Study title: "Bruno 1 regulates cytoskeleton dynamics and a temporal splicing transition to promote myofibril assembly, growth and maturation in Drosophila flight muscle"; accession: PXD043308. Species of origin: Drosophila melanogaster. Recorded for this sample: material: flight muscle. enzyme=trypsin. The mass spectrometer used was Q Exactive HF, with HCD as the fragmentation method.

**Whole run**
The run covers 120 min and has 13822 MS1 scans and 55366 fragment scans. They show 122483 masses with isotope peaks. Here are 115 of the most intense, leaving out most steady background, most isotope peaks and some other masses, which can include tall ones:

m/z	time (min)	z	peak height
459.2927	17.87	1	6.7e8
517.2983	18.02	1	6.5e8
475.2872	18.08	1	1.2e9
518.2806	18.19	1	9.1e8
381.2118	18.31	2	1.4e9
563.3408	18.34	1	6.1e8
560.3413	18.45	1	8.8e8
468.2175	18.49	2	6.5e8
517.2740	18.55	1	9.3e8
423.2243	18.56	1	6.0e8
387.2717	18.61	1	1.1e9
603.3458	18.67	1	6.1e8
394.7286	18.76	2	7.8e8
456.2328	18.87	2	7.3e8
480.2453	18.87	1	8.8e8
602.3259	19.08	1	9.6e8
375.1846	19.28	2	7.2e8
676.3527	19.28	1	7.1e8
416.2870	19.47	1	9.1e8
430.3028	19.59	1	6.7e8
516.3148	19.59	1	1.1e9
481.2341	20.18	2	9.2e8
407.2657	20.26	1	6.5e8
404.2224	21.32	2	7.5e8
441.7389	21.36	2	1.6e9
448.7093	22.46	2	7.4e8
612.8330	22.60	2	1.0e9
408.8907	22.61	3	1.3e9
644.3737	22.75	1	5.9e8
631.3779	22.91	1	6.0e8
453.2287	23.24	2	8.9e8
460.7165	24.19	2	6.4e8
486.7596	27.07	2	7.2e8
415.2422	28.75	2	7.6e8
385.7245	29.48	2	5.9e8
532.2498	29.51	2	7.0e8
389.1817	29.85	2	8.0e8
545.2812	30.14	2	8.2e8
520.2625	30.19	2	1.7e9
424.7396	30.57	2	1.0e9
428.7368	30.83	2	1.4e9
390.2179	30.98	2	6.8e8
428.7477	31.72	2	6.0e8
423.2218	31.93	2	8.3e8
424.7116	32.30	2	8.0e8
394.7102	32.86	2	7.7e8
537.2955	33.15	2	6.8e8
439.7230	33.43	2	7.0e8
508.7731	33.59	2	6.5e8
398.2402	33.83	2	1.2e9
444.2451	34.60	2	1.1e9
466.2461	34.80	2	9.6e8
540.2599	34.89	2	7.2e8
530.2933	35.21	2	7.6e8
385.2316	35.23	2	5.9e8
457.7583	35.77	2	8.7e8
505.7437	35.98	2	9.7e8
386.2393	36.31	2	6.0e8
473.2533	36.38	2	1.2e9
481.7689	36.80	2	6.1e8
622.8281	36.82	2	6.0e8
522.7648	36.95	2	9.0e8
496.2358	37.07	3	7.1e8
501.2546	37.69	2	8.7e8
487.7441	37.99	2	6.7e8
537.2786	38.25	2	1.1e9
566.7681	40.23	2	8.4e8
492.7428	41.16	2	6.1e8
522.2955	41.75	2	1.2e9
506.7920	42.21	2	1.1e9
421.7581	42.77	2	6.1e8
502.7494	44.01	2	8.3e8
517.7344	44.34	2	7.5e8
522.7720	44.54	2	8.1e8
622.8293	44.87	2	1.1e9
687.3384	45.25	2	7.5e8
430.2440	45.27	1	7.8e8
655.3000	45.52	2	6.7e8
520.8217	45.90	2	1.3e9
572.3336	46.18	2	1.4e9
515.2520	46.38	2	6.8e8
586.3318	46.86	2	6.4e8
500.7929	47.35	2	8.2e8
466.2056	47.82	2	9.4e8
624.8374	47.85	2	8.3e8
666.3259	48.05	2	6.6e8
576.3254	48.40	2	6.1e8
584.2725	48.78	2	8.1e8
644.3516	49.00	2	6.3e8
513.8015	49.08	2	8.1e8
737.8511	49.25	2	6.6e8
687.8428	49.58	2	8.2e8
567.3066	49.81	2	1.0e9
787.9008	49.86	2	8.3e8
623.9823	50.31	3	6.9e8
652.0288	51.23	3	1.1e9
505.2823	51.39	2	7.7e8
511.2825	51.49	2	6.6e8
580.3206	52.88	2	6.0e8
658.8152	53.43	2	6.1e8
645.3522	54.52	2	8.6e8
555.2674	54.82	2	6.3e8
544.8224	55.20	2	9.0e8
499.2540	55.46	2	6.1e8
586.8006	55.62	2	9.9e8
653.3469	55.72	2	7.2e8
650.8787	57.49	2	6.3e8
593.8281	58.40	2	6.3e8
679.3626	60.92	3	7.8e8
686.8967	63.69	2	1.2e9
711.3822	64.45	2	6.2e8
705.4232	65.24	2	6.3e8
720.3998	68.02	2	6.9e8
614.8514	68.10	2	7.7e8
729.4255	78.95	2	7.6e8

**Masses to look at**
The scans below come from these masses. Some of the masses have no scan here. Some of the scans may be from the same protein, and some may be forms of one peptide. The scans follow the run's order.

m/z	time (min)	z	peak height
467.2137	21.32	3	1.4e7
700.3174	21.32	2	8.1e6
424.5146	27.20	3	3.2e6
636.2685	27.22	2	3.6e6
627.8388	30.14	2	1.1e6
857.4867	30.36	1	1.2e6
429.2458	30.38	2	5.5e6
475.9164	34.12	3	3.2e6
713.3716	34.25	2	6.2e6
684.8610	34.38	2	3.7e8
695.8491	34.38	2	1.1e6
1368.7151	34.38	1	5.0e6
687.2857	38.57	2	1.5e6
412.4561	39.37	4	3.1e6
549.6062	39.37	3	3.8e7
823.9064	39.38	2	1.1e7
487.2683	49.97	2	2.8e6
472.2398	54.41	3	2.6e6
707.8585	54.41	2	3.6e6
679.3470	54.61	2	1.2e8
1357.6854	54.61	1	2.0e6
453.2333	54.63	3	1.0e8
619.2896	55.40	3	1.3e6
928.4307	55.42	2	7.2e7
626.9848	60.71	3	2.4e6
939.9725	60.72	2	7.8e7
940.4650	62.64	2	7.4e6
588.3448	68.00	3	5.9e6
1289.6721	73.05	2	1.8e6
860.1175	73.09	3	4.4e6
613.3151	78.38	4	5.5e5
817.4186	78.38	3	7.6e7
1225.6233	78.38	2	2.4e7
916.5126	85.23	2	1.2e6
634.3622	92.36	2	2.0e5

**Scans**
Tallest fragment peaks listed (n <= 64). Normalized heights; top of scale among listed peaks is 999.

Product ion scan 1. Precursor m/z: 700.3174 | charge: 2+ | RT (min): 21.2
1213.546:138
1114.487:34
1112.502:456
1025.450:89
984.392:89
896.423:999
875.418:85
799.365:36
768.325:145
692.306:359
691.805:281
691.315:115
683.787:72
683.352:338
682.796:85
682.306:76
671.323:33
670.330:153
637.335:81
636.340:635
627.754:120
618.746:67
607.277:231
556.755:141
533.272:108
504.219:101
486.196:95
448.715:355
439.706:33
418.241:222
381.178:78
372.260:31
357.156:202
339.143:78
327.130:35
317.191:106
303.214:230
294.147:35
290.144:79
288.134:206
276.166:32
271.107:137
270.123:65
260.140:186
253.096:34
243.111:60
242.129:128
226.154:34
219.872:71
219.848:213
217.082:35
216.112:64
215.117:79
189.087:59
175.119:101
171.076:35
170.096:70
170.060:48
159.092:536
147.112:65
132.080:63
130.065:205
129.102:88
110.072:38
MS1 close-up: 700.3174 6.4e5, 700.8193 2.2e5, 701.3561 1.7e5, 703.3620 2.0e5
Explained peaks:
ion	m/z
H immonium	110.072
y_1-18	129.102
y_1	147.112
W immonium	159.092
int TS-18	171.076
int TS	189.087
int SE	217.082
a_2	260.140
b_2-18	270.123
b_2	288.134
y_2	303.214
b_3-18	357.156
y_3	418.241
y_7-18^2+	439.706
y_7^2+	448.715
b_4-18	486.196
b_4	504.219
y_4	533.272
y_9^2+	556.755
y_10^2+	607.277
b_10-17^2+	618.746
y_5	670.330
precursor-18^2+	691.315
precursor-17^2+	691.805
precursor-17^2+ isotope	692.306
y_6	799.365
y_7	896.423
y_8	1025.450
y_9	1112.502
y_10	1213.546
Candidate: WTSEPEHDDRK, 0.99
Source protein: Cytochrome c1, heme protein, mitochondrial (Cyt-c1, Q9VRL0)

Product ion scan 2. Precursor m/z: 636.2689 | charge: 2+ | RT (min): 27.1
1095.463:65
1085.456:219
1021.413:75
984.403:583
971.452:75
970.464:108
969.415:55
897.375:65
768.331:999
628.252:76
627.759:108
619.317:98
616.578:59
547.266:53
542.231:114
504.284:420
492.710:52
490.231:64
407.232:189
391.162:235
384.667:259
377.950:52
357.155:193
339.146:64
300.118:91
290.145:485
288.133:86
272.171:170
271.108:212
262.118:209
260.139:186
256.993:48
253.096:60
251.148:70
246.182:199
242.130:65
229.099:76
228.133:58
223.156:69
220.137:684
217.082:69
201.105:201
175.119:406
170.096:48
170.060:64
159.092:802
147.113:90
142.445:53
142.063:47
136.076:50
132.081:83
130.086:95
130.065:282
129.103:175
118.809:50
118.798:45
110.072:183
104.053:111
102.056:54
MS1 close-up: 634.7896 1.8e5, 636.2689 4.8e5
Compared with scan 1, this peptide measures about 128.10 Da lighter. The peaks in common include scan 1's b_2. Moved by the same mass, divided by the ion's charge: that scan's y_2 to 175.119 (y_1 here), y_3 to 290.145 (y_2 here), y_5 to 542.231 (y_4 here), y_7 to 768.331 (y_6 here), y_7^2+ to 384.667 (y_6^2+ here).
Explained peaks:
ion	m/z
E immonium	102.056
H immonium	110.072
W immonium	159.092
y_1	175.119
int SE	217.082
a_2	260.139
b_2	288.133
y_2	290.145
b_3-18	357.155
y_6^2+	384.667
y_8^2+	492.710
y_4	542.231
precursor-17^2+	627.759
y_6	768.331
y_7	897.375
y_8	984.403
y_9	1085.456
Candidate: WTSEPEHDDR, 0.99
Source protein: Cytochrome c1, heme protein, mitochondrial (Cyt-c1, Q9VRL0)

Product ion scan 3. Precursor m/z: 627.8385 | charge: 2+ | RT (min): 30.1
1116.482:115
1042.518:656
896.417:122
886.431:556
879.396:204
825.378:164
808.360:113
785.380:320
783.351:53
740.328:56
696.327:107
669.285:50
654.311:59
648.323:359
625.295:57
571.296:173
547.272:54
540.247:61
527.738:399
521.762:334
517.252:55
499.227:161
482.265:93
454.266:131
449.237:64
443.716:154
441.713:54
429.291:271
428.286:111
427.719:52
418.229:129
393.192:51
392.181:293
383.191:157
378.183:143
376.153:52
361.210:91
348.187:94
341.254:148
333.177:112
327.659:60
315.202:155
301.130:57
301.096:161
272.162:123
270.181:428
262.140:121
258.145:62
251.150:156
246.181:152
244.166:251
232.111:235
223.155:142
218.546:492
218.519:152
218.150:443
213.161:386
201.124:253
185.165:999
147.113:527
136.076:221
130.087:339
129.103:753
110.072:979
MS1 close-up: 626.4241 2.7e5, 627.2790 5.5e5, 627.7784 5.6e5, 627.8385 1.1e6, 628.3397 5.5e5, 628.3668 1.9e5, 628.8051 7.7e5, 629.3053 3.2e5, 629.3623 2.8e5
Explained peaks:
ion	m/z
H immonium	110.072
y_1-18	129.103
y_1-17	130.087
y_1	147.113
a_2	185.165
y_2-17	201.124
b_2	213.161
y_2	218.150
int GVT	258.145
b_3	270.181
y_7^2+	393.192
y_4	418.229
y_8^2+	443.716
y_10^2+	521.762
y_5	547.272
y_11^2+	571.296
y_6	648.323
y_7	785.380
y_8	886.431
y_10	1042.518
Candidate: LVGVTHTEAEAK, 0.99
Source protein: Cytochrome c1, heme protein, mitochondrial (Cyt-c1, Q9VRL0)

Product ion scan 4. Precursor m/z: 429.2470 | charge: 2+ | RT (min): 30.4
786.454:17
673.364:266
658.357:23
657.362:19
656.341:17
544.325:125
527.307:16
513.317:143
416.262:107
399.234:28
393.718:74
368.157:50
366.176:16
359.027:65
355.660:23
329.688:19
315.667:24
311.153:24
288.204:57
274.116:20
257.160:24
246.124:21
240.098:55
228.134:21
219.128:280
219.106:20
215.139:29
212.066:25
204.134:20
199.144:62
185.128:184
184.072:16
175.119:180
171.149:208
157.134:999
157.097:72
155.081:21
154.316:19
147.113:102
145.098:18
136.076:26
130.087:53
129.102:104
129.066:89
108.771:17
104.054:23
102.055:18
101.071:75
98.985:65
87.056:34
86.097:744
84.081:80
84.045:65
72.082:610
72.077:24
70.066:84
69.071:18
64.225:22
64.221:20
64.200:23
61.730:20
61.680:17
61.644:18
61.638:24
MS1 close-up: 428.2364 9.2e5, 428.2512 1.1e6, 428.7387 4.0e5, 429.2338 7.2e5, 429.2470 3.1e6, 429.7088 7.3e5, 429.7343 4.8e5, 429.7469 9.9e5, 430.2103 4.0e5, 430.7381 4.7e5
Explained peaks:
ion	m/z
E-18 immonium	84.045
L/I immonium	86.097
Q immonium	101.071
E immonium	102.055
a_2	157.134
y_1	175.119
b_2	185.128
y_2	288.204
y_3-17	399.234
y_3	416.262
y_4	544.325
y_5-17	656.341
y_5	673.364
y_6	786.454
Candidate: AIEQQLR, 0.99
Source protein: Tyrosine--tRNA ligase, mitochondrial (TyrRS-m, Q9W107)

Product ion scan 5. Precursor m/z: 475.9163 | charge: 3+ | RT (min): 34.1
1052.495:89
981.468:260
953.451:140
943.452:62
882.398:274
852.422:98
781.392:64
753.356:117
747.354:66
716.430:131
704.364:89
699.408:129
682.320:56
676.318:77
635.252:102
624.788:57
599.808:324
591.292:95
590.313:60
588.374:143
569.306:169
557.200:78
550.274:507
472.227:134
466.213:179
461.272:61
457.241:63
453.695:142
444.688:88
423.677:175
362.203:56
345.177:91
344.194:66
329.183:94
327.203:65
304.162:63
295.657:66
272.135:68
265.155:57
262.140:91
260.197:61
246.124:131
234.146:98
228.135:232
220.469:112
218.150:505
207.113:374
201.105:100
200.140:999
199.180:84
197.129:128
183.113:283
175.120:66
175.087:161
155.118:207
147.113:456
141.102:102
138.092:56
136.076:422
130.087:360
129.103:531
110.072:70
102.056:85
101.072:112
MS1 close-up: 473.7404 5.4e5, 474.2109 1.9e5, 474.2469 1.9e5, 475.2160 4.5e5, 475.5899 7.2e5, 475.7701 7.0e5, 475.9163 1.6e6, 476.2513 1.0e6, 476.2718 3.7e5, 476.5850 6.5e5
Explained peaks:
ion	m/z
E immonium	102.056
H immonium	110.072
y_1-18	129.103
y_1-17	130.087
y_1	147.113
a_2	200.140
y_4-17^2+	201.105
y_2	218.150
b_2	228.135
b_3	327.203
y_3-18	329.183
y_8^2+	472.227
y_10^2+	550.274
y_11-17^2+	591.292
y_11^2+	599.808
y_8	943.452
Candidate: NLVGVTH(cam)TEAEAK, 0.25 or NLVGVTHTE(cam)AEAK, 0.10
The fragments leave the site open.
Source protein: Cytochrome c1, heme protein, mitochondrial (Cyt-c1, Q9VRL0), if the peptide is right

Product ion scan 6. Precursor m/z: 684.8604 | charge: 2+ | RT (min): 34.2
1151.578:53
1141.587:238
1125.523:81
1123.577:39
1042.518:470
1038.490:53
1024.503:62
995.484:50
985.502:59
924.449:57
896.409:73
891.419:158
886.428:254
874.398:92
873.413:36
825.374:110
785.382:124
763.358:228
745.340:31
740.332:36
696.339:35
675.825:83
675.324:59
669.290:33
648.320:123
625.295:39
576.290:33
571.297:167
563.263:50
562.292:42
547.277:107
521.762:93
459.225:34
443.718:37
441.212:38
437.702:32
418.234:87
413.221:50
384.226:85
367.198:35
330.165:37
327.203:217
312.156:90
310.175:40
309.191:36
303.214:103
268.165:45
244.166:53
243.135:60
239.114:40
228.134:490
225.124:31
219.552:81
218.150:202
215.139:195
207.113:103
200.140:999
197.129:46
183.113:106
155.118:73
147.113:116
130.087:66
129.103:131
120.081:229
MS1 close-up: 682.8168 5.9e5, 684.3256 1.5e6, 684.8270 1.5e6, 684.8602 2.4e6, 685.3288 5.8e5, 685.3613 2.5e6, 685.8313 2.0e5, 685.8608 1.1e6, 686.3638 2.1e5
Compared with scan 3, the neutral mass is about 114.04 Da heavier. Shared peaks include scan 3's y_5, y_6, y_7, y_8, y_8^2+, y_10, y_10^2+ and y_11^2+. Shifted by that mass: that scan's b_2 to 327.203 (b_3 here), b_3 to 384.226 (b_4 here).
Explained peaks:
ion	m/z
y_1-18	129.103
y_1-17	130.087
y_1	147.113
a_2	200.140
y_2	218.150
b_2	228.134
int TH	239.114
b_3-18	309.191
b_3-17	310.175
b_3	327.203
y_3-17	330.165
b_4-17	367.198
b_4	384.226
y_4	418.234
y_8^2+	443.718
y_10^2+	521.762
y_5	547.277
y_11-18^2+	562.292
y_11^2+	571.297
b_11^2+	576.290
y_6	648.320
y_7	785.382
y_8	886.428
y_9	985.502
y_10-18	1024.503
y_10	1042.518
y_11-18	1123.577
y_11	1141.587
b_11	1151.578
Candidate: NLVGVTHTEAEAK, 0.99
Source protein: Cytochrome c1, heme protein, mitochondrial (Cyt-c1, Q9VRL0)
Likely also present: ELSFQSEEDRK/2 at m/z 684.33, with b_2 243.135, y_2 303.214, y_6 763.358, y_7 891.419, y_8 1038.490, y_9 1125.523

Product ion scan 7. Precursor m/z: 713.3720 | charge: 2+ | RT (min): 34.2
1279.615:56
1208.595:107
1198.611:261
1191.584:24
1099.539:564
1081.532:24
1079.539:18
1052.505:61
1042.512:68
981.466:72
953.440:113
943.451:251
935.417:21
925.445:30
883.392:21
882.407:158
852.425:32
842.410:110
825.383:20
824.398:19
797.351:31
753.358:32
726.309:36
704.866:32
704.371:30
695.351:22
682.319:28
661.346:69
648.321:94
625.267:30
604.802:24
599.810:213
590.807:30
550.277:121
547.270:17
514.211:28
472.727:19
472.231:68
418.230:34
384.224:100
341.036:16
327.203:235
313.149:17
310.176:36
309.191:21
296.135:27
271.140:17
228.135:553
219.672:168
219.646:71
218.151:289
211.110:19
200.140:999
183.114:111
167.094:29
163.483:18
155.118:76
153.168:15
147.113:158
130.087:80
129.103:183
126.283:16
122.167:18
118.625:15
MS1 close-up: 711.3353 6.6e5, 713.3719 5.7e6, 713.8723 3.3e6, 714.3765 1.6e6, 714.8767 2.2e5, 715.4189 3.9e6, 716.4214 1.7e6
Compared with scan 6, this peptide measures about 57.02 Da heavier. Recurring here: scan 6's b_2, b_3, b_4, y_1, y_2, y_4, y_5 and y_6. Moved by the same mass, divided by the ion's charge: that scan's b_11 to 1208.595, b_11^2+ to 604.802, y_7 to 842.410, y_8 to 943.451, y_8^2+ to 472.231.
Explained peaks:
ion	m/z
y_1-18	129.103
y_1-17	130.087
y_1	147.113
a_2	200.140
b_2-17	211.110
y_2	218.151
b_2	228.135
int TH(cam)	296.135
b_3-18	309.191
b_3-17	310.176
b_3	327.203
b_4	384.224
y_4	418.230
y_8^2+	472.231
y_5	547.270
y_10^2+	550.277
y_11-18^2+	590.807
y_11^2+	599.810
b_11^2+	604.802
y_6	648.321
precursor-18^2+	704.371
precursor-17^2+	704.866
y_7-18	824.398
y_7-17	825.383
y_7	842.410
y_8-18	925.445
y_8	943.451
y_9	1042.512
b_10	1079.539
y_10-18	1081.532
y_10	1099.539
y_11	1198.611
b_11	1208.595
b_12	1279.615
Candidate: NLVGVTH(cam)TEAEAK, 0.90
Source protein: Cytochrome c1, heme protein, mitochondrial (Cyt-c1, Q9VRL0)

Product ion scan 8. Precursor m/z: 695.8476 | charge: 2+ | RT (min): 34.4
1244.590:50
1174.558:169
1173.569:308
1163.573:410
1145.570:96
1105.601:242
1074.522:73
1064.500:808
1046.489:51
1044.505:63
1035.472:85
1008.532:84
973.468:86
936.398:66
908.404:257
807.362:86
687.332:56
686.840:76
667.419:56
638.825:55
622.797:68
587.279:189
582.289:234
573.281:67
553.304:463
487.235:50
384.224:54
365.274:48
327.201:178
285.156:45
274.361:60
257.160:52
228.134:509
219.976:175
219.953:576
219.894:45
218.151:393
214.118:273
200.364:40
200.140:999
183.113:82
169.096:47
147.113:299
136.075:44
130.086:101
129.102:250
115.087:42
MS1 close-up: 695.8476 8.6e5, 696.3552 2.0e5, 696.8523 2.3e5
Relative to scan 6, this peptide measures about 21.97 Da heavier. Recurring here: that scan's b_2, b_3, b_4, y_1 and y_2. Moved by the same mass, divided by the ion's charge: scan 6's b_11 to 1173.569, b_11^2+ to 587.279, y_7 to 807.362, y_8 to 908.404, y_10 to 1064.500.
Explained peaks:
ion	m/z
y_1-18	129.102
y_1-17	130.086
y_1	147.113
a_2	200.140
y_2	218.151
b_2	228.134
b_3	327.201
b_4	384.224
b_9^2+	487.235
y_11-18^2+	573.281
y_11^2+	582.289
b_11^2+	587.279
b_12^2+	622.797
y_12^2+	638.825
precursor-18^2+	686.840
precursor-17^2+	687.332
y_7	807.362
y_8	908.404
b_9	973.468
b_10	1044.505
y_10-18	1046.489
y_10	1064.500
y_11-18	1145.570
y_11	1163.573
b_11	1173.569
b_12	1244.590
Candidate: NLVGVTHTEAEAK plus a sodium ion in place of a proton (+21.982 Da), site not determined, 0.90
Source protein: Cytochrome c1, heme protein, mitochondrial (Cyt-c1, Q9VRL0)

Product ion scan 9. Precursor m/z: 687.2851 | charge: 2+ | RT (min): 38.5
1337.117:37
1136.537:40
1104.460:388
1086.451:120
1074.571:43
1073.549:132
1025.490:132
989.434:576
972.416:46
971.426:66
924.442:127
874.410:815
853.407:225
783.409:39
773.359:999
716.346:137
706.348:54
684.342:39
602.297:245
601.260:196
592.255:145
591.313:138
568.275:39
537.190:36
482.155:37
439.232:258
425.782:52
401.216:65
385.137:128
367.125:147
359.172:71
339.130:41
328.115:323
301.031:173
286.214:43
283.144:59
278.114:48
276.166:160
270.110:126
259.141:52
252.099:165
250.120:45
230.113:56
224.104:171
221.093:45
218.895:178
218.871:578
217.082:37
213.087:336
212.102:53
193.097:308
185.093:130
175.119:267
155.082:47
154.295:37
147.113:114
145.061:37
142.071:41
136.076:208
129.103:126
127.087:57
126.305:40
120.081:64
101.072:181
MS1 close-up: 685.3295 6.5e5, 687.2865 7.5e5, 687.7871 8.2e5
Explained peaks:
ion	m/z
int GP-28	127.087
Y immonium	136.076
a_2	145.061
int GP	155.082
y_1	175.119
int PD-28	185.093
int PD	213.087
int DT	217.082
int NY-28	250.120
b_3-18	252.099
y_2-17	259.141
b_3	270.110
y_2	276.166
int NY	278.114
int PDD	328.115
b_4-18	367.125
b_4	385.137
y_3	439.232
b_5-18	482.155
y_10-18^2+	592.255
y_10^2+	601.260
y_4	602.297
y_5	716.346
y_6	773.359
y_7	874.410
y_8-18	971.426
y_8-17	972.416
y_8	989.434
y_9-18	1086.451
y_9	1104.460
Candidate: DGPDDTGNYYTR, 0.99
Source protein: Cytochrome c1, heme protein, mitochondrial (Cyt-c1, Q9VRL0)

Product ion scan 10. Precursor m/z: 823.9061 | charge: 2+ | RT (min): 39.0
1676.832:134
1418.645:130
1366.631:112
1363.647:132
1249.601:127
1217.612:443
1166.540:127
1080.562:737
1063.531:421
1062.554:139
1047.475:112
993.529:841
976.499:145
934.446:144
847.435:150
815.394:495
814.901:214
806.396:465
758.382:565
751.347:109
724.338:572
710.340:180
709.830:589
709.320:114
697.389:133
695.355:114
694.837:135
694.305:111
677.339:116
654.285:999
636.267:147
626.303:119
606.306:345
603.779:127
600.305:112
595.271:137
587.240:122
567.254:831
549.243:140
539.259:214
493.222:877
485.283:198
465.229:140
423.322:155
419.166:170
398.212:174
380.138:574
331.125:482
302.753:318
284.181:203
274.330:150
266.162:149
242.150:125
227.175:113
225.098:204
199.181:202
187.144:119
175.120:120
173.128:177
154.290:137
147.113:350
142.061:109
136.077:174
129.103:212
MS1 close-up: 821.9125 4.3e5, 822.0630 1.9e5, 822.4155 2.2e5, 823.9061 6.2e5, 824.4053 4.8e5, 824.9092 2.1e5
Explained peaks:
ion	m/z
y_1-18	129.103
y_1	147.113
int HS	225.098
int QL	242.150
y_2-18	266.162
b_4	331.125
y_3	398.212
a_6	539.259
b_6-18	549.243
b_6	567.254
y_10-18^2+	600.305
b_7-18	636.267
b_7	654.285
y_5	697.389
b_8	751.347
precursor-18^2+	814.901
precursor-17^2+	815.394
y_8-17	976.499
y_8	993.529
y_9-18	1062.554
b_11	1063.531
y_9	1080.562
y_10	1217.612
b_12	1249.601
b_13	1363.647
Candidate: SGGEVHSPAQLWNHK, 0.99
Source protein: Cytochrome c1, heme protein, mitochondrial (Cyt-c1, Q9VRL0)

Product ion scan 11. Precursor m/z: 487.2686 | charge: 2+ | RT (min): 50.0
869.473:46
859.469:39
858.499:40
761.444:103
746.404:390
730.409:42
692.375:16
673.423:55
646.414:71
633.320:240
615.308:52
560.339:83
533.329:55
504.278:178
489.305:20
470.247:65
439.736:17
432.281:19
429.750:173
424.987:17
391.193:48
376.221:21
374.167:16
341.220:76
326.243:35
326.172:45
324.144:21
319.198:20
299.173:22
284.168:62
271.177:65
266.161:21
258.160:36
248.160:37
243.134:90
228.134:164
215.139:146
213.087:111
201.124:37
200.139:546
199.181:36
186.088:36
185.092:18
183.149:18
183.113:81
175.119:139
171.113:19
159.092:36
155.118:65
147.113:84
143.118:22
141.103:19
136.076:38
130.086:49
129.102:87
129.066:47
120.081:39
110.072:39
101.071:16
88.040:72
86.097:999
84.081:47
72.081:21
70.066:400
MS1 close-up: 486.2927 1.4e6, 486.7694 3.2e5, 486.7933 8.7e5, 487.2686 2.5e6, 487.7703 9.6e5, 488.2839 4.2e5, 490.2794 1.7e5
Explained peaks:
ion	m/z
L/I immonium	86.097
D immonium	88.040
y_1	175.119
a_2	200.139
int LT	215.139
b_2	228.134
int LE	243.134
b_3	341.220
y_3-17	374.167
y_3	391.193
y_4	504.278
y_5-18	615.308
y_5	633.320
y_6	746.404
Candidate: NLLELTDR, 0.99
Source protein: Tyrosine--tRNA ligase, mitochondrial (TyrRS-m, Q9W107)
Likely also present: LPDITLATK/2 at m/z 486.29, with y_1 147.113, y_2 248.160, y_3 319.198, b_3 326.172, y_4 432.281, y_5 533.329, y_6 646.414, y_7 761.444

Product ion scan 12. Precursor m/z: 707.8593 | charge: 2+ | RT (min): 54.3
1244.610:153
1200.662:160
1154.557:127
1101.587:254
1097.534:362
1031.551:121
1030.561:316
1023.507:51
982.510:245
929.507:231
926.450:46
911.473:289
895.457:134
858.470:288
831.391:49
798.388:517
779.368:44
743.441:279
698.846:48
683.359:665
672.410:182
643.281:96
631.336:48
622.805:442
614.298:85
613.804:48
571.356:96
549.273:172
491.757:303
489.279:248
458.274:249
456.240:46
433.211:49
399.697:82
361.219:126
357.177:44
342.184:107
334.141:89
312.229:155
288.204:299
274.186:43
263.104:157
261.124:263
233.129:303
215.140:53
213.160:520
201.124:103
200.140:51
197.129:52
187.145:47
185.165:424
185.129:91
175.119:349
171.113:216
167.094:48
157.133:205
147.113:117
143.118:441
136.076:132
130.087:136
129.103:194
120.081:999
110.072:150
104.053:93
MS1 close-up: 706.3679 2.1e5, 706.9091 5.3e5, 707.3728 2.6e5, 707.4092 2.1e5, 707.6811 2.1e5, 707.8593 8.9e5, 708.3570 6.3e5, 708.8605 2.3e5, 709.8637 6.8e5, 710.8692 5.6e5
Explained peaks:
ion	m/z
H immonium	110.072
F immonium	120.081
a_2	143.118
int AL-28	157.133
b_2	171.113
y_1	175.119
int AL	185.129
int FD	263.104
y_2	274.186
int FDA	334.141
y_3	361.219
y_6^2+	399.697
b_4	433.211
y_7^2+	456.240
y_4	489.279
y_8^2+	491.757
y_9^2+	549.273
y_10-18^2+	613.804
y_10-17^2+	614.298
y_10^2+	622.805
y_5	683.359
precursor-18^2+	698.846
y_6	798.388
y_7	911.473
b_8	926.450
y_8	982.510
y_9	1097.534
y_10	1244.610
Candidate: GLFDALDH(cam)QSVR, 0.90
Source protein: Cytochrome c1, heme protein, mitochondrial (Cyt-c1, Q9VRL0)

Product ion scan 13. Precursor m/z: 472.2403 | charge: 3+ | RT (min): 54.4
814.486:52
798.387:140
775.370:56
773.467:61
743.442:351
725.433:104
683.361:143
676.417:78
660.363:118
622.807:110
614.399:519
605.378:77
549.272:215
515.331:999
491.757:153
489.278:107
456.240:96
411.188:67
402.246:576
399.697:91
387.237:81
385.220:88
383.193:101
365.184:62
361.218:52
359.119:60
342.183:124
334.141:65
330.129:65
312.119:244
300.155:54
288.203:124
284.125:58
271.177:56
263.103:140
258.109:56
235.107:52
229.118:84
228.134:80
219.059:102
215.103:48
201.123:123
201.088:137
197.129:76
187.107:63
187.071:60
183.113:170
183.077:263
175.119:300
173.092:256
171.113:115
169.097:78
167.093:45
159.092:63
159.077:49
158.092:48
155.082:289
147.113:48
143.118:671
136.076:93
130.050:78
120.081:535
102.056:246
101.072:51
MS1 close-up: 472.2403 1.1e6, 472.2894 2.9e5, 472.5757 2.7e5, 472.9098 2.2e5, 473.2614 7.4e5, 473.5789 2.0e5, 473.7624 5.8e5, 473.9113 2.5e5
The same neutral mass as scan 12, in a different charge state and at about the same time. Recurring here: that scan's y_4, y_5, y_6, y_6^2+, y_7^2+, y_8^2+, y_9^2+ and y_10^2+.
Explained peaks:
ion	m/z
Q immonium	101.072
F immonium	120.081
a_2	143.118
y_1-17	158.092
b_2	171.113
y_1	175.119
int DAL	300.155
int FDA	334.141
y_5^2+	342.183
y_3	361.218
y_6^2+	399.697
y_7^2+	456.240
y_4	489.278
y_8^2+	491.757
y_9^2+	549.272
y_10^2+	622.807
y_5	683.361
y_6	798.387
Candidate: GLFDALDH(cam)QSVR, 0.90
Source protein: Cytochrome c1, heme protein, mitochondrial (Cyt-c1, Q9VRL0)

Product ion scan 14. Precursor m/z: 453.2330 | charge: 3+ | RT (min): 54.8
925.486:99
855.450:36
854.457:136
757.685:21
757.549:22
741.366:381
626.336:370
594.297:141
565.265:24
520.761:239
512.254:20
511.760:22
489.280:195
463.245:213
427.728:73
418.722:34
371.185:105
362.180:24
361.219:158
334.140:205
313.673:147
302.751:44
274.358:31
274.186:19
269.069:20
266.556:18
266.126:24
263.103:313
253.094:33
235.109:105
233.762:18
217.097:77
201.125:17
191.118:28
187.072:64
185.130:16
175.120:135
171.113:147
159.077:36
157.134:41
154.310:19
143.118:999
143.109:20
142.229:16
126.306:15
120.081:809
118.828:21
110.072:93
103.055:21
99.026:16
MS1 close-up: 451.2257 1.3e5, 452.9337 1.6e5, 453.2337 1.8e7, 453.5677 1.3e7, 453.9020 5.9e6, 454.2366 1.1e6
Relative to scan 13, the neutral mass is about 57.02 Da lighter. Shared peaks include that scan's b_2, y_1, y_3 and y_4. Shifted by that mass, divided by the ion's charge: that scan's y_5 to 626.336, y_5^2+ to 313.673, y_6 to 741.366, y_6^2+ to 371.185, y_7^2+ to 427.728.
Explained peaks:
ion	m/z
H immonium	110.072
F immonium	120.081
a_2	143.118
int AL-28	157.134
int DA-28	159.077
b_2	171.113
y_1	175.120
int AL	185.130
int DA	187.072
int FD-28	235.109
int DH	253.094
int FD	263.103
int HQ	266.126
y_2	274.186
y_5^2+	313.673
int FDA	334.140
y_3	361.219
y_6-18^2+	362.180
y_6^2+	371.185
y_7-18^2+	418.722
y_7^2+	427.728
y_8^2+	463.245
y_4	489.280
y_9-18^2+	511.760
y_9-17^2+	512.254
y_9^2+	520.761
y_10^2+	594.297
y_5	626.336
y_6	741.366
y_7	854.457
y_8	925.486
Candidate: GLFDALDHQSVR, 0.99
Source protein: Cytochrome c1, heme protein, mitochondrial (Cyt-c1, Q9VRL0)

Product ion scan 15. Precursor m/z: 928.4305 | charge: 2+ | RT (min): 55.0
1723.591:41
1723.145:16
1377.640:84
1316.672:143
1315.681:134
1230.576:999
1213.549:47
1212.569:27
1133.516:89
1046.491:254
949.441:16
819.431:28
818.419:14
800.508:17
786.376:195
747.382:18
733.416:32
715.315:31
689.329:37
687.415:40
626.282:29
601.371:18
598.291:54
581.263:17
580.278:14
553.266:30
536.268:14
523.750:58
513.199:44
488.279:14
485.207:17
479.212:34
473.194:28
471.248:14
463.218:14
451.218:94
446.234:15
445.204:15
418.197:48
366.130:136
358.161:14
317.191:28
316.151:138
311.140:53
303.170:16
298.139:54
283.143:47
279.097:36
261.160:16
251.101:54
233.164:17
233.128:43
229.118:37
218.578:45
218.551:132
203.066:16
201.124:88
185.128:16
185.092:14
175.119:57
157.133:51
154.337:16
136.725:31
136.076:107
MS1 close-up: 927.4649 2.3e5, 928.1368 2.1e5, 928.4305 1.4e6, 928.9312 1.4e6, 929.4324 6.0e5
Explained peaks:
ion	m/z
Y immonium	136.076
y_1	175.119
int PS	185.092
b_2	201.124
int SD	203.066
int DY-28	251.101
int DY	279.097
int YF-28	283.143
b_3-18	298.139
int YF	311.140
b_3	316.151
y_3	317.191
int SDY	366.130
y_4	446.234
a_4	451.218
b_4	479.212
int SDYF	513.199
y_9^2+	523.750
a_5	598.291
b_5	626.282
y_6	689.329
y_7	786.376
y_8	949.441
y_9	1046.491
y_10	1133.516
y_11-18	1212.569
y_11-17	1213.549
y_11	1230.576
y_12	1377.640
Candidate: LSDYFPSPYPNEEAAR, 0.99
Source protein: Cytochrome c1, heme protein, mitochondrial (Cyt-c1, Q9VRL0)

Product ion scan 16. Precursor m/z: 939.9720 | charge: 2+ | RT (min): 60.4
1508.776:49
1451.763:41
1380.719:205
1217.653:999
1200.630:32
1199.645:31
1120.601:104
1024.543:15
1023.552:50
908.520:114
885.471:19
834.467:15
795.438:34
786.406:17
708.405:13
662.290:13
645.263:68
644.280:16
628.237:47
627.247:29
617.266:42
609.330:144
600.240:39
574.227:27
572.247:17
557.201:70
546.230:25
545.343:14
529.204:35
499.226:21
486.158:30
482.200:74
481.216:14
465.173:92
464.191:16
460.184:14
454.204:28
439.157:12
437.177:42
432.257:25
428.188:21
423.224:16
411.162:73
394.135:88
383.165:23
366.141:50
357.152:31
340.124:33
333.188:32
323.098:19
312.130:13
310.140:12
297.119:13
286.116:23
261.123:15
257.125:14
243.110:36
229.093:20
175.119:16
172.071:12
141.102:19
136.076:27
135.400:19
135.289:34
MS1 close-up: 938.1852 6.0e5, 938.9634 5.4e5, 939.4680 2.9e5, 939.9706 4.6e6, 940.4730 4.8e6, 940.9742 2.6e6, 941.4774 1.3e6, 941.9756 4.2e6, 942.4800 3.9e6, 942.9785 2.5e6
Explained peaks:
ion	m/z
Y immonium	136.076
int NG	172.071
y_1	175.119
int NN	229.093
int NGA	243.110
b_3	257.125
int YP	261.123
int NNG	286.116
int PPD	310.140
y_3	333.188
int ANNG	357.152
b_5-17	411.162
int PPDL	423.224
b_5	428.188
y_4	432.257
b_6-18	481.216
b_6-17	482.200
b_6	499.226
y_5	545.343
y_11^2+	609.330
b_7-18	644.280
b_7-17	645.263
b_7	662.290
y_6	708.405
y_7	795.438
y_8	908.520
y_9	1023.552
y_10	1120.601
y_11-18	1199.645
y_11-17	1200.630
y_11	1217.653
y_12	1380.719
y_13	1451.763
y_14	1508.776
Candidate: AANNGAYPPDLSYIVSAR, 0.99
Source protein: Cytochrome c1, heme protein, mitochondrial (Cyt-c1, Q9VRL0)

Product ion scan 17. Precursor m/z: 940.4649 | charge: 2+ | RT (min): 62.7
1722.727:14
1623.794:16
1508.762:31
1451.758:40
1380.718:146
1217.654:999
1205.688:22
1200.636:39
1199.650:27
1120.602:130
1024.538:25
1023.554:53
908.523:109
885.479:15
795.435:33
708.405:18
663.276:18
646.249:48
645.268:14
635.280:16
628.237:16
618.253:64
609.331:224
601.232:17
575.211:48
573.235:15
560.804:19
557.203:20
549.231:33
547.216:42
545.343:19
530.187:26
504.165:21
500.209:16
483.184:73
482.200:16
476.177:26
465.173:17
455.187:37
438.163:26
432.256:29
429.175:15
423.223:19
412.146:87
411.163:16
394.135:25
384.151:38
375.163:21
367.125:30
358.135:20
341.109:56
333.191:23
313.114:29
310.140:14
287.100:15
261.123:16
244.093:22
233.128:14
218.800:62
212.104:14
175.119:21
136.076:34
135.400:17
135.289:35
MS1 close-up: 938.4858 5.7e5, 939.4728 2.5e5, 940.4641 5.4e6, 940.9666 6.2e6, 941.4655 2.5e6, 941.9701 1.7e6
Compared with scan 16, the neutral mass is about 0.99 Da heavier. The peaks in common include that scan's y_8, y_9, y_10, y_11, y_11^2+, y_12, y_13 and y_14. Shifted by that mass: that scan's b_5 to 429.175, b_6 to 500.209, b_7 to 663.276.
Explained peaks:
ion	m/z
Y immonium	136.076
y_1	175.119
int YP-28	233.128
int N(deam)GA	244.093
int YP	261.123
int NN(deam)G	287.100
int PPD	310.140
y_3	333.191
int ANN(deam)G	358.135
b_5-18	411.163
b_5-17	412.146
int PPDL	423.223
b_5	429.175
y_4	432.256
b_6-18	482.200
b_6-17	483.184
b_6	500.209
y_5	545.343
y_10^2+	560.804
y_11^2+	609.331
a_7	635.280
b_7-18	645.268
b_7-17	646.249
b_7	663.276
y_6	708.405
y_7	795.435
y_8	908.523
y_9	1023.554
y_10	1120.602
y_11-18	1199.650
y_11-17	1200.636
y_11	1217.654
y_12	1380.718
y_13	1451.758
y_14	1508.762
y_15	1623.794
Candidate: AANN(deam)GAYPPDLSYIVSAR, 0.85 or AAN(deam)NGAYPPDLSYIVSAR, 0.10
The fragments leave the site open.
Source protein: Cytochrome c1, heme protein, mitochondrial (Cyt-c1, Q9VRL0)

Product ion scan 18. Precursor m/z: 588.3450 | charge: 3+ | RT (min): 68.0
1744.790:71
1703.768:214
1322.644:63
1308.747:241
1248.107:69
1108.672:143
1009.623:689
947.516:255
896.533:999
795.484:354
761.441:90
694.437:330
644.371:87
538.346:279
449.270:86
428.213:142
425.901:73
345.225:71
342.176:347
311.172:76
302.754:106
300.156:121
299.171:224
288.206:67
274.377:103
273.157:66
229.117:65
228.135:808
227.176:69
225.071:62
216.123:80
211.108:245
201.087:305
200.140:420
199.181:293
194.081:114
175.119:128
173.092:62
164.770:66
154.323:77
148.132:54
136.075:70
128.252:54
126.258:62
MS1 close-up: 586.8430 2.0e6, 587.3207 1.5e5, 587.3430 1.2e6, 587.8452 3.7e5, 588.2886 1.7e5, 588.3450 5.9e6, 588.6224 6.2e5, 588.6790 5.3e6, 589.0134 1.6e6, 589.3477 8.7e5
Explained peaks:
ion	m/z
int AE-28	173.092
y_1	175.119
int IL-28	199.181
a_2	200.140
int AE	201.087
b_2-17	211.108
int IL	227.176
b_2	228.135
int EV	229.117
y_2	288.206
int NIA	299.171
int AEV	300.156
b_3	342.176
int NIAE	428.213
y_4	538.346
y_6	694.437
y_7	795.484
y_8	896.533
y_9	1009.623
Candidate: VQNIAEVLTTGVHILR, 0.99
Source protein: Tyrosine--tRNA ligase, mitochondrial (TyrRS-m, Q9W107)

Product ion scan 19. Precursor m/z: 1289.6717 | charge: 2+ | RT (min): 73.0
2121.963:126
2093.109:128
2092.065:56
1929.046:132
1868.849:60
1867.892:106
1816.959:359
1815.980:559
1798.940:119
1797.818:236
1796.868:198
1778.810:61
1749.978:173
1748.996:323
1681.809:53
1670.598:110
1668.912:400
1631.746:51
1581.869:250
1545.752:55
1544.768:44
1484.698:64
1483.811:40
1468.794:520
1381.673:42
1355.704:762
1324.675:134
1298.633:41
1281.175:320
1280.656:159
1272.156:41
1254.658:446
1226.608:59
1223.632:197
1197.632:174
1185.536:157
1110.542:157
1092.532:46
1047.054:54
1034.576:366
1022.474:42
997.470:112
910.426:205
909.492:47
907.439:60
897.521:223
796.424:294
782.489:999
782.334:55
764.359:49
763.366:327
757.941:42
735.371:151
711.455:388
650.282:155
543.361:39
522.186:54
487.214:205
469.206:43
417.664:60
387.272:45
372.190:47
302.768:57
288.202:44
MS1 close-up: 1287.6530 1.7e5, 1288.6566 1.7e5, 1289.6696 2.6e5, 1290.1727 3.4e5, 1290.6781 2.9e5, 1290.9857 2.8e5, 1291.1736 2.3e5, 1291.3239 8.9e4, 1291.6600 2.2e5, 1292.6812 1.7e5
Explained peaks:
ion	m/z
y_2	288.202
b_4	372.190
y_3	387.272
b_5-18	469.206
b_5	487.214
y_5	543.361
b_6	650.282
y_7	711.455
a_7	735.371
b_7	763.366
b_14-17^2+	764.359
y_8	782.489
y_9	897.521
b_8	910.426
b_9	997.470
y_10	1034.576
b_10-18	1092.532
b_10	1110.542
y_11	1197.632
b_11	1223.632
y_12	1254.658
precursor-18^2+	1280.656
precursor-17^2+	1281.175
b_12	1324.675
y_13	1355.704
b_13	1381.673
y_14	1468.794
b_14	1544.768
y_15	1581.869
y_16	1668.912
b_15	1681.809
b_16-18	1778.810
b_16	1796.868
y_17-17	1798.940
y_17	1815.980
b_17	1867.892
y_18	1929.046
Candidate: KGGEDYIFSLLTGYHDAPAGVVLR, 0.99
Source protein: Cytochrome c1, heme protein, mitochondrial (Cyt-c1, Q9VRL0)

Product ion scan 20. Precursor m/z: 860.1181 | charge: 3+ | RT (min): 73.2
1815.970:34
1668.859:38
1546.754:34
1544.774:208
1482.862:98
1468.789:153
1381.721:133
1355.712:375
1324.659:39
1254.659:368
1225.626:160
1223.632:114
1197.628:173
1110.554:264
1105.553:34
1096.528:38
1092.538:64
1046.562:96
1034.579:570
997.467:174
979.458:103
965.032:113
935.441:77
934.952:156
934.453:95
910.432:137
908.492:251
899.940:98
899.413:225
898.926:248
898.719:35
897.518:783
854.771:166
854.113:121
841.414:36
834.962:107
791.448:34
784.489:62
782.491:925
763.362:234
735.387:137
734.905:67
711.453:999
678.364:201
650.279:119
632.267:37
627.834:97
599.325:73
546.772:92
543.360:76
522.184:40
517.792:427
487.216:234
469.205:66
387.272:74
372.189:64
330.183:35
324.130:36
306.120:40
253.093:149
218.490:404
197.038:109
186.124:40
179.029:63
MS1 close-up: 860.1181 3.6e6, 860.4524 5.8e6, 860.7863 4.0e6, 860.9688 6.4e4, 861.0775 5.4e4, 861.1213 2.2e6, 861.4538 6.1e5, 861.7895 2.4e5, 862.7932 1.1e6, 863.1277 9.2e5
The same neutral mass as scan 19, in a different charge state and at about the same time. The peaks in common include that scan's y_8, y_9, y_10, y_11, y_12, y_13, y_14 and y_17.
Explained peaks:
ion	m/z
b_2	186.124
int HD	253.093
int HDA	324.130
b_4	372.189
y_3	387.272
b_5-18	469.205
b_5	487.216
y_10^2+	517.792
y_5	543.360
b_10-18^2+	546.772
y_11^2+	599.325
y_12^2+	627.834
b_6-18	632.267
b_6	650.279
y_13^2+	678.364
y_7	711.453
y_14^2+	734.905
b_7	763.362
y_8	782.491
y_15^2+	791.448
y_16^2+	834.962
b_15^2+	841.414
precursor-18^3+	854.113
y_9	897.518
b_16^2+	898.926
y_17^2+	908.492
b_8	910.432
b_17^2+	934.453
b_17^2+ isotope	934.952
y_18^2+	965.032
b_9-18	979.458
b_9	997.467
y_10	1034.579
y_19^2+	1046.562
b_10-18	1092.538
b_21^2+	1096.528
b_10	1110.554
y_11	1197.628
b_11	1223.632
y_23^2+	1225.626
y_12	1254.659
b_12	1324.659
y_13	1355.712
b_13	1381.721
y_14	1468.789
b_14	1544.774
y_17	1815.970
Candidate: KGGEDYIFSLLTGYHDAPAGVVLR, 0.99
Source protein: Cytochrome c1, heme protein, mitochondrial (Cyt-c1, Q9VRL0)

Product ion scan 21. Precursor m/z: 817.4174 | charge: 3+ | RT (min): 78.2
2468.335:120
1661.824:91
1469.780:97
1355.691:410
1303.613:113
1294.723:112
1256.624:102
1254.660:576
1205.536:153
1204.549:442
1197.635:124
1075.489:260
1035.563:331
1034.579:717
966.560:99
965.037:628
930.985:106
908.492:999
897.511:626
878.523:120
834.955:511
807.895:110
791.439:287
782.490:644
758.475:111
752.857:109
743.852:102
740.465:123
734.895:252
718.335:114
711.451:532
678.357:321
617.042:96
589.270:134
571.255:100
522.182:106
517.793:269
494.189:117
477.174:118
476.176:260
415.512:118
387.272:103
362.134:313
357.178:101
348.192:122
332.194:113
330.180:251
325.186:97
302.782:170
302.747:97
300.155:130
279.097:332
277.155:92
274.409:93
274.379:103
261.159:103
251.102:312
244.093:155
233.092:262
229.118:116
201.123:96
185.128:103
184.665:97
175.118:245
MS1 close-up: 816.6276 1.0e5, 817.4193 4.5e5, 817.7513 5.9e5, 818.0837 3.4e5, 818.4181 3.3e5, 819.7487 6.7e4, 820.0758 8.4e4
Relative to scan 19, this peptide measures about 128.10 Da lighter. The peaks in common include that scan's y_3, y_7, y_8, y_9, y_10, y_11, y_12 and y_13. Moved by the same mass: that scan's b_4 to 244.093 (b_3 here), b_6 to 522.182 (b_5 here).
Explained peaks:
ion	m/z
y_1	175.118
int SL	201.123
b_3	244.093
int DY-28	251.102
int IF	261.159
int YI	277.155
int DY	279.097
int PAGV	325.186
int IFS-18	330.180
int IFS	348.192
y_3	387.272
a_5	494.189
y_10^2+	517.793
b_5	522.182
y_13^2+	678.357
y_7	711.451
y_14^2+	734.895
y_8	782.490
y_15^2+	791.439
y_16^2+	834.955
y_9	897.511
y_17^2+	908.492
y_18^2+	965.037
y_10	1034.579
y_11	1197.635
y_12	1254.660
y_13	1355.691
Candidate: GGEDYIFSLLTGYHDAPAGVVLR, 0.99
Source protein: Cytochrome c1, heme protein, mitochondrial (Cyt-c1, Q9VRL0)

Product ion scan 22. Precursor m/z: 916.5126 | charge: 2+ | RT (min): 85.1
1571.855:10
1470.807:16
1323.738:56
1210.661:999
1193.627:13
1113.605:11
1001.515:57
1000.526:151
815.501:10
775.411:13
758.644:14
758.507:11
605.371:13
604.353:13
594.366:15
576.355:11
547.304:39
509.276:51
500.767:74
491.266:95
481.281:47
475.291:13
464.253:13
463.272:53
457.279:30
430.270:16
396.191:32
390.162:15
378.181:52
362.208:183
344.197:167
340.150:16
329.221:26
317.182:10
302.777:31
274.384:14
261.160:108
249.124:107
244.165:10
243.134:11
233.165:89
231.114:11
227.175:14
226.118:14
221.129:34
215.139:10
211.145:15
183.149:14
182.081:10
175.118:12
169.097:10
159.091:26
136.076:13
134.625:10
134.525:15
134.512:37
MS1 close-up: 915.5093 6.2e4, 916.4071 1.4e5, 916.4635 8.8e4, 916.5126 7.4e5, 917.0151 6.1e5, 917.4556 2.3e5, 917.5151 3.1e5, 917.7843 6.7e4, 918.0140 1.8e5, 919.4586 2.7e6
Explained peaks:
ion	m/z
y_1	175.118
int IP-28	183.149
int IP	211.145
int FT-28	221.129
int PQ	226.118
int FT-18	231.114
a_2	233.165
int FT	249.124
b_2	261.160
b_3-18	344.197
b_3	362.208
int FTF-18	378.181
int FTF	396.191
a_4	481.281
b_4-18	491.266
y_8^2+	500.767
b_4	509.276
y_4	547.304
b_5-18	604.353
y_6	775.411
y_8	1000.526
y_9	1113.605
y_10-17	1193.627
y_10	1210.661
y_11	1323.738
y_12	1470.807
y_13	1571.855
Candidate: LFTFIPLPQVEQLMR, 0.99
Source protein: Tyrosine--tRNA ligase, mitochondrial (TyrRS-m, Q9W107)

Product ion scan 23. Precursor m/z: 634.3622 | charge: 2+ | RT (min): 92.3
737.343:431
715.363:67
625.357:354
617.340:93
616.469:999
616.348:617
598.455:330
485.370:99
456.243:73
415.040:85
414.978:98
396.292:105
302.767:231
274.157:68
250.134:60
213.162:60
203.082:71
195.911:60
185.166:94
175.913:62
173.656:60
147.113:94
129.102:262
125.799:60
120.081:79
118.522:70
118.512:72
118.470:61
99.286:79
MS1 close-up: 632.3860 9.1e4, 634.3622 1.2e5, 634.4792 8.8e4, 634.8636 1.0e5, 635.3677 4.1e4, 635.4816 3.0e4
Explained peaks: nothing assigned
Candidate: unknown

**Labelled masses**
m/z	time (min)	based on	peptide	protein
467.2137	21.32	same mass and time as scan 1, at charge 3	WTSEPEHDDRK	Cyt-c1
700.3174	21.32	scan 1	WTSEPEHDDRK	Cyt-c1
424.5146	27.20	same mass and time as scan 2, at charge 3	WTSEPEHDDR	Cyt-c1
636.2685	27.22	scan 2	WTSEPEHDDR	Cyt-c1
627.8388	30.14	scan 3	LVGVTHTEAEAK	Cyt-c1
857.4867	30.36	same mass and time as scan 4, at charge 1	AIEQQLR	TyrRS-m
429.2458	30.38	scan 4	AIEQQLR	TyrRS-m
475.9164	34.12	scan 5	NLVGVTH(cam)TEAEAK (only a guess)	Cyt-c1, if the peptide is right
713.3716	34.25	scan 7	NLVGVTH(cam)TEAEAK	Cyt-c1
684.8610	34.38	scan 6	NLVGVTHTEAEAK	Cyt-c1
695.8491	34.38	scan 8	NLVGVTHTEAEAK + a sodium ion in place of a proton (+21.982 Da) (site open)	Cyt-c1
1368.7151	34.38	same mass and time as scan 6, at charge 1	NLVGVTHTEAEAK	Cyt-c1
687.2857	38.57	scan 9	DGPDDTGNYYTR	Cyt-c1
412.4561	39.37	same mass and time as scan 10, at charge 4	SGGEVHSPAQLWNHK	Cyt-c1
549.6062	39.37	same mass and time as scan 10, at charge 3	SGGEVHSPAQLWNHK	Cyt-c1
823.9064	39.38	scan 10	SGGEVHSPAQLWNHK	Cyt-c1
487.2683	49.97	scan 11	NLLELTDR	TyrRS-m
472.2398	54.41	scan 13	GLFDALDH(cam)QSVR	Cyt-c1
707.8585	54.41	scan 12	GLFDALDH(cam)QSVR	Cyt-c1
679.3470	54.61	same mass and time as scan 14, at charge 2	GLFDALDHQSVR	Cyt-c1
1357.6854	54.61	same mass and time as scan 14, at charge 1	GLFDALDHQSVR	Cyt-c1
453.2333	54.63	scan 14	GLFDALDHQSVR	Cyt-c1
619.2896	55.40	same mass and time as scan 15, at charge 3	LSDYFPSPYPNEEAAR	Cyt-c1
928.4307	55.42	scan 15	LSDYFPSPYPNEEAAR	Cyt-c1
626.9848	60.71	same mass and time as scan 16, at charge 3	AANNGAYPPDLSYIVSAR	Cyt-c1
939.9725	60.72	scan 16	AANNGAYPPDLSYIVSAR	Cyt-c1
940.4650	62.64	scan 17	AANN(deam)GAYPPDLSYIVSAR (site uncertain)	Cyt-c1
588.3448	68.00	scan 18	VQNIAEVLTTGVHILR	TyrRS-m
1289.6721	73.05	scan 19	KGGEDYIFSLLTGYHDAPAGVVLR	Cyt-c1
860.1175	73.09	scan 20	KGGEDYIFSLLTGYHDAPAGVVLR	Cyt-c1
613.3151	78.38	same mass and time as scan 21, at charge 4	GGEDYIFSLLTGYHDAPAGVVLR	Cyt-c1
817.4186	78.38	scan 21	GGEDYIFSLLTGYHDAPAGVVLR	Cyt-c1
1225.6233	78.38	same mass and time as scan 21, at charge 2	GGEDYIFSLLTGYHDAPAGVVLR	Cyt-c1
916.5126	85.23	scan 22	LFTFIPLPQVEQLMR	TyrRS-m
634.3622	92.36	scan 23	no label	-

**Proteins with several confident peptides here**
- Scans 1, 2, 3, 6, 7, 8, 9, 10, 12, 13, 14, 15, 16, 17, 19, 20 and 21: 11 peptides of Cytochrome c1, heme protein, mitochondrial (Cyt-c1, Q9VRL0). These scans cover residues 66-92, 115-127, 137-148, 152-209 and 257-267 of its 307 residues. Scan 5 may belong here too.
- Scans 4, 11, 18 and 22: 4 peptides of Tyrosine--tRNA ligase, mitochondrial (TyrRS-m, Q9W107). These scans cover residues 27-34, 127-133, 309-323 and 430-445 of its 464 residues.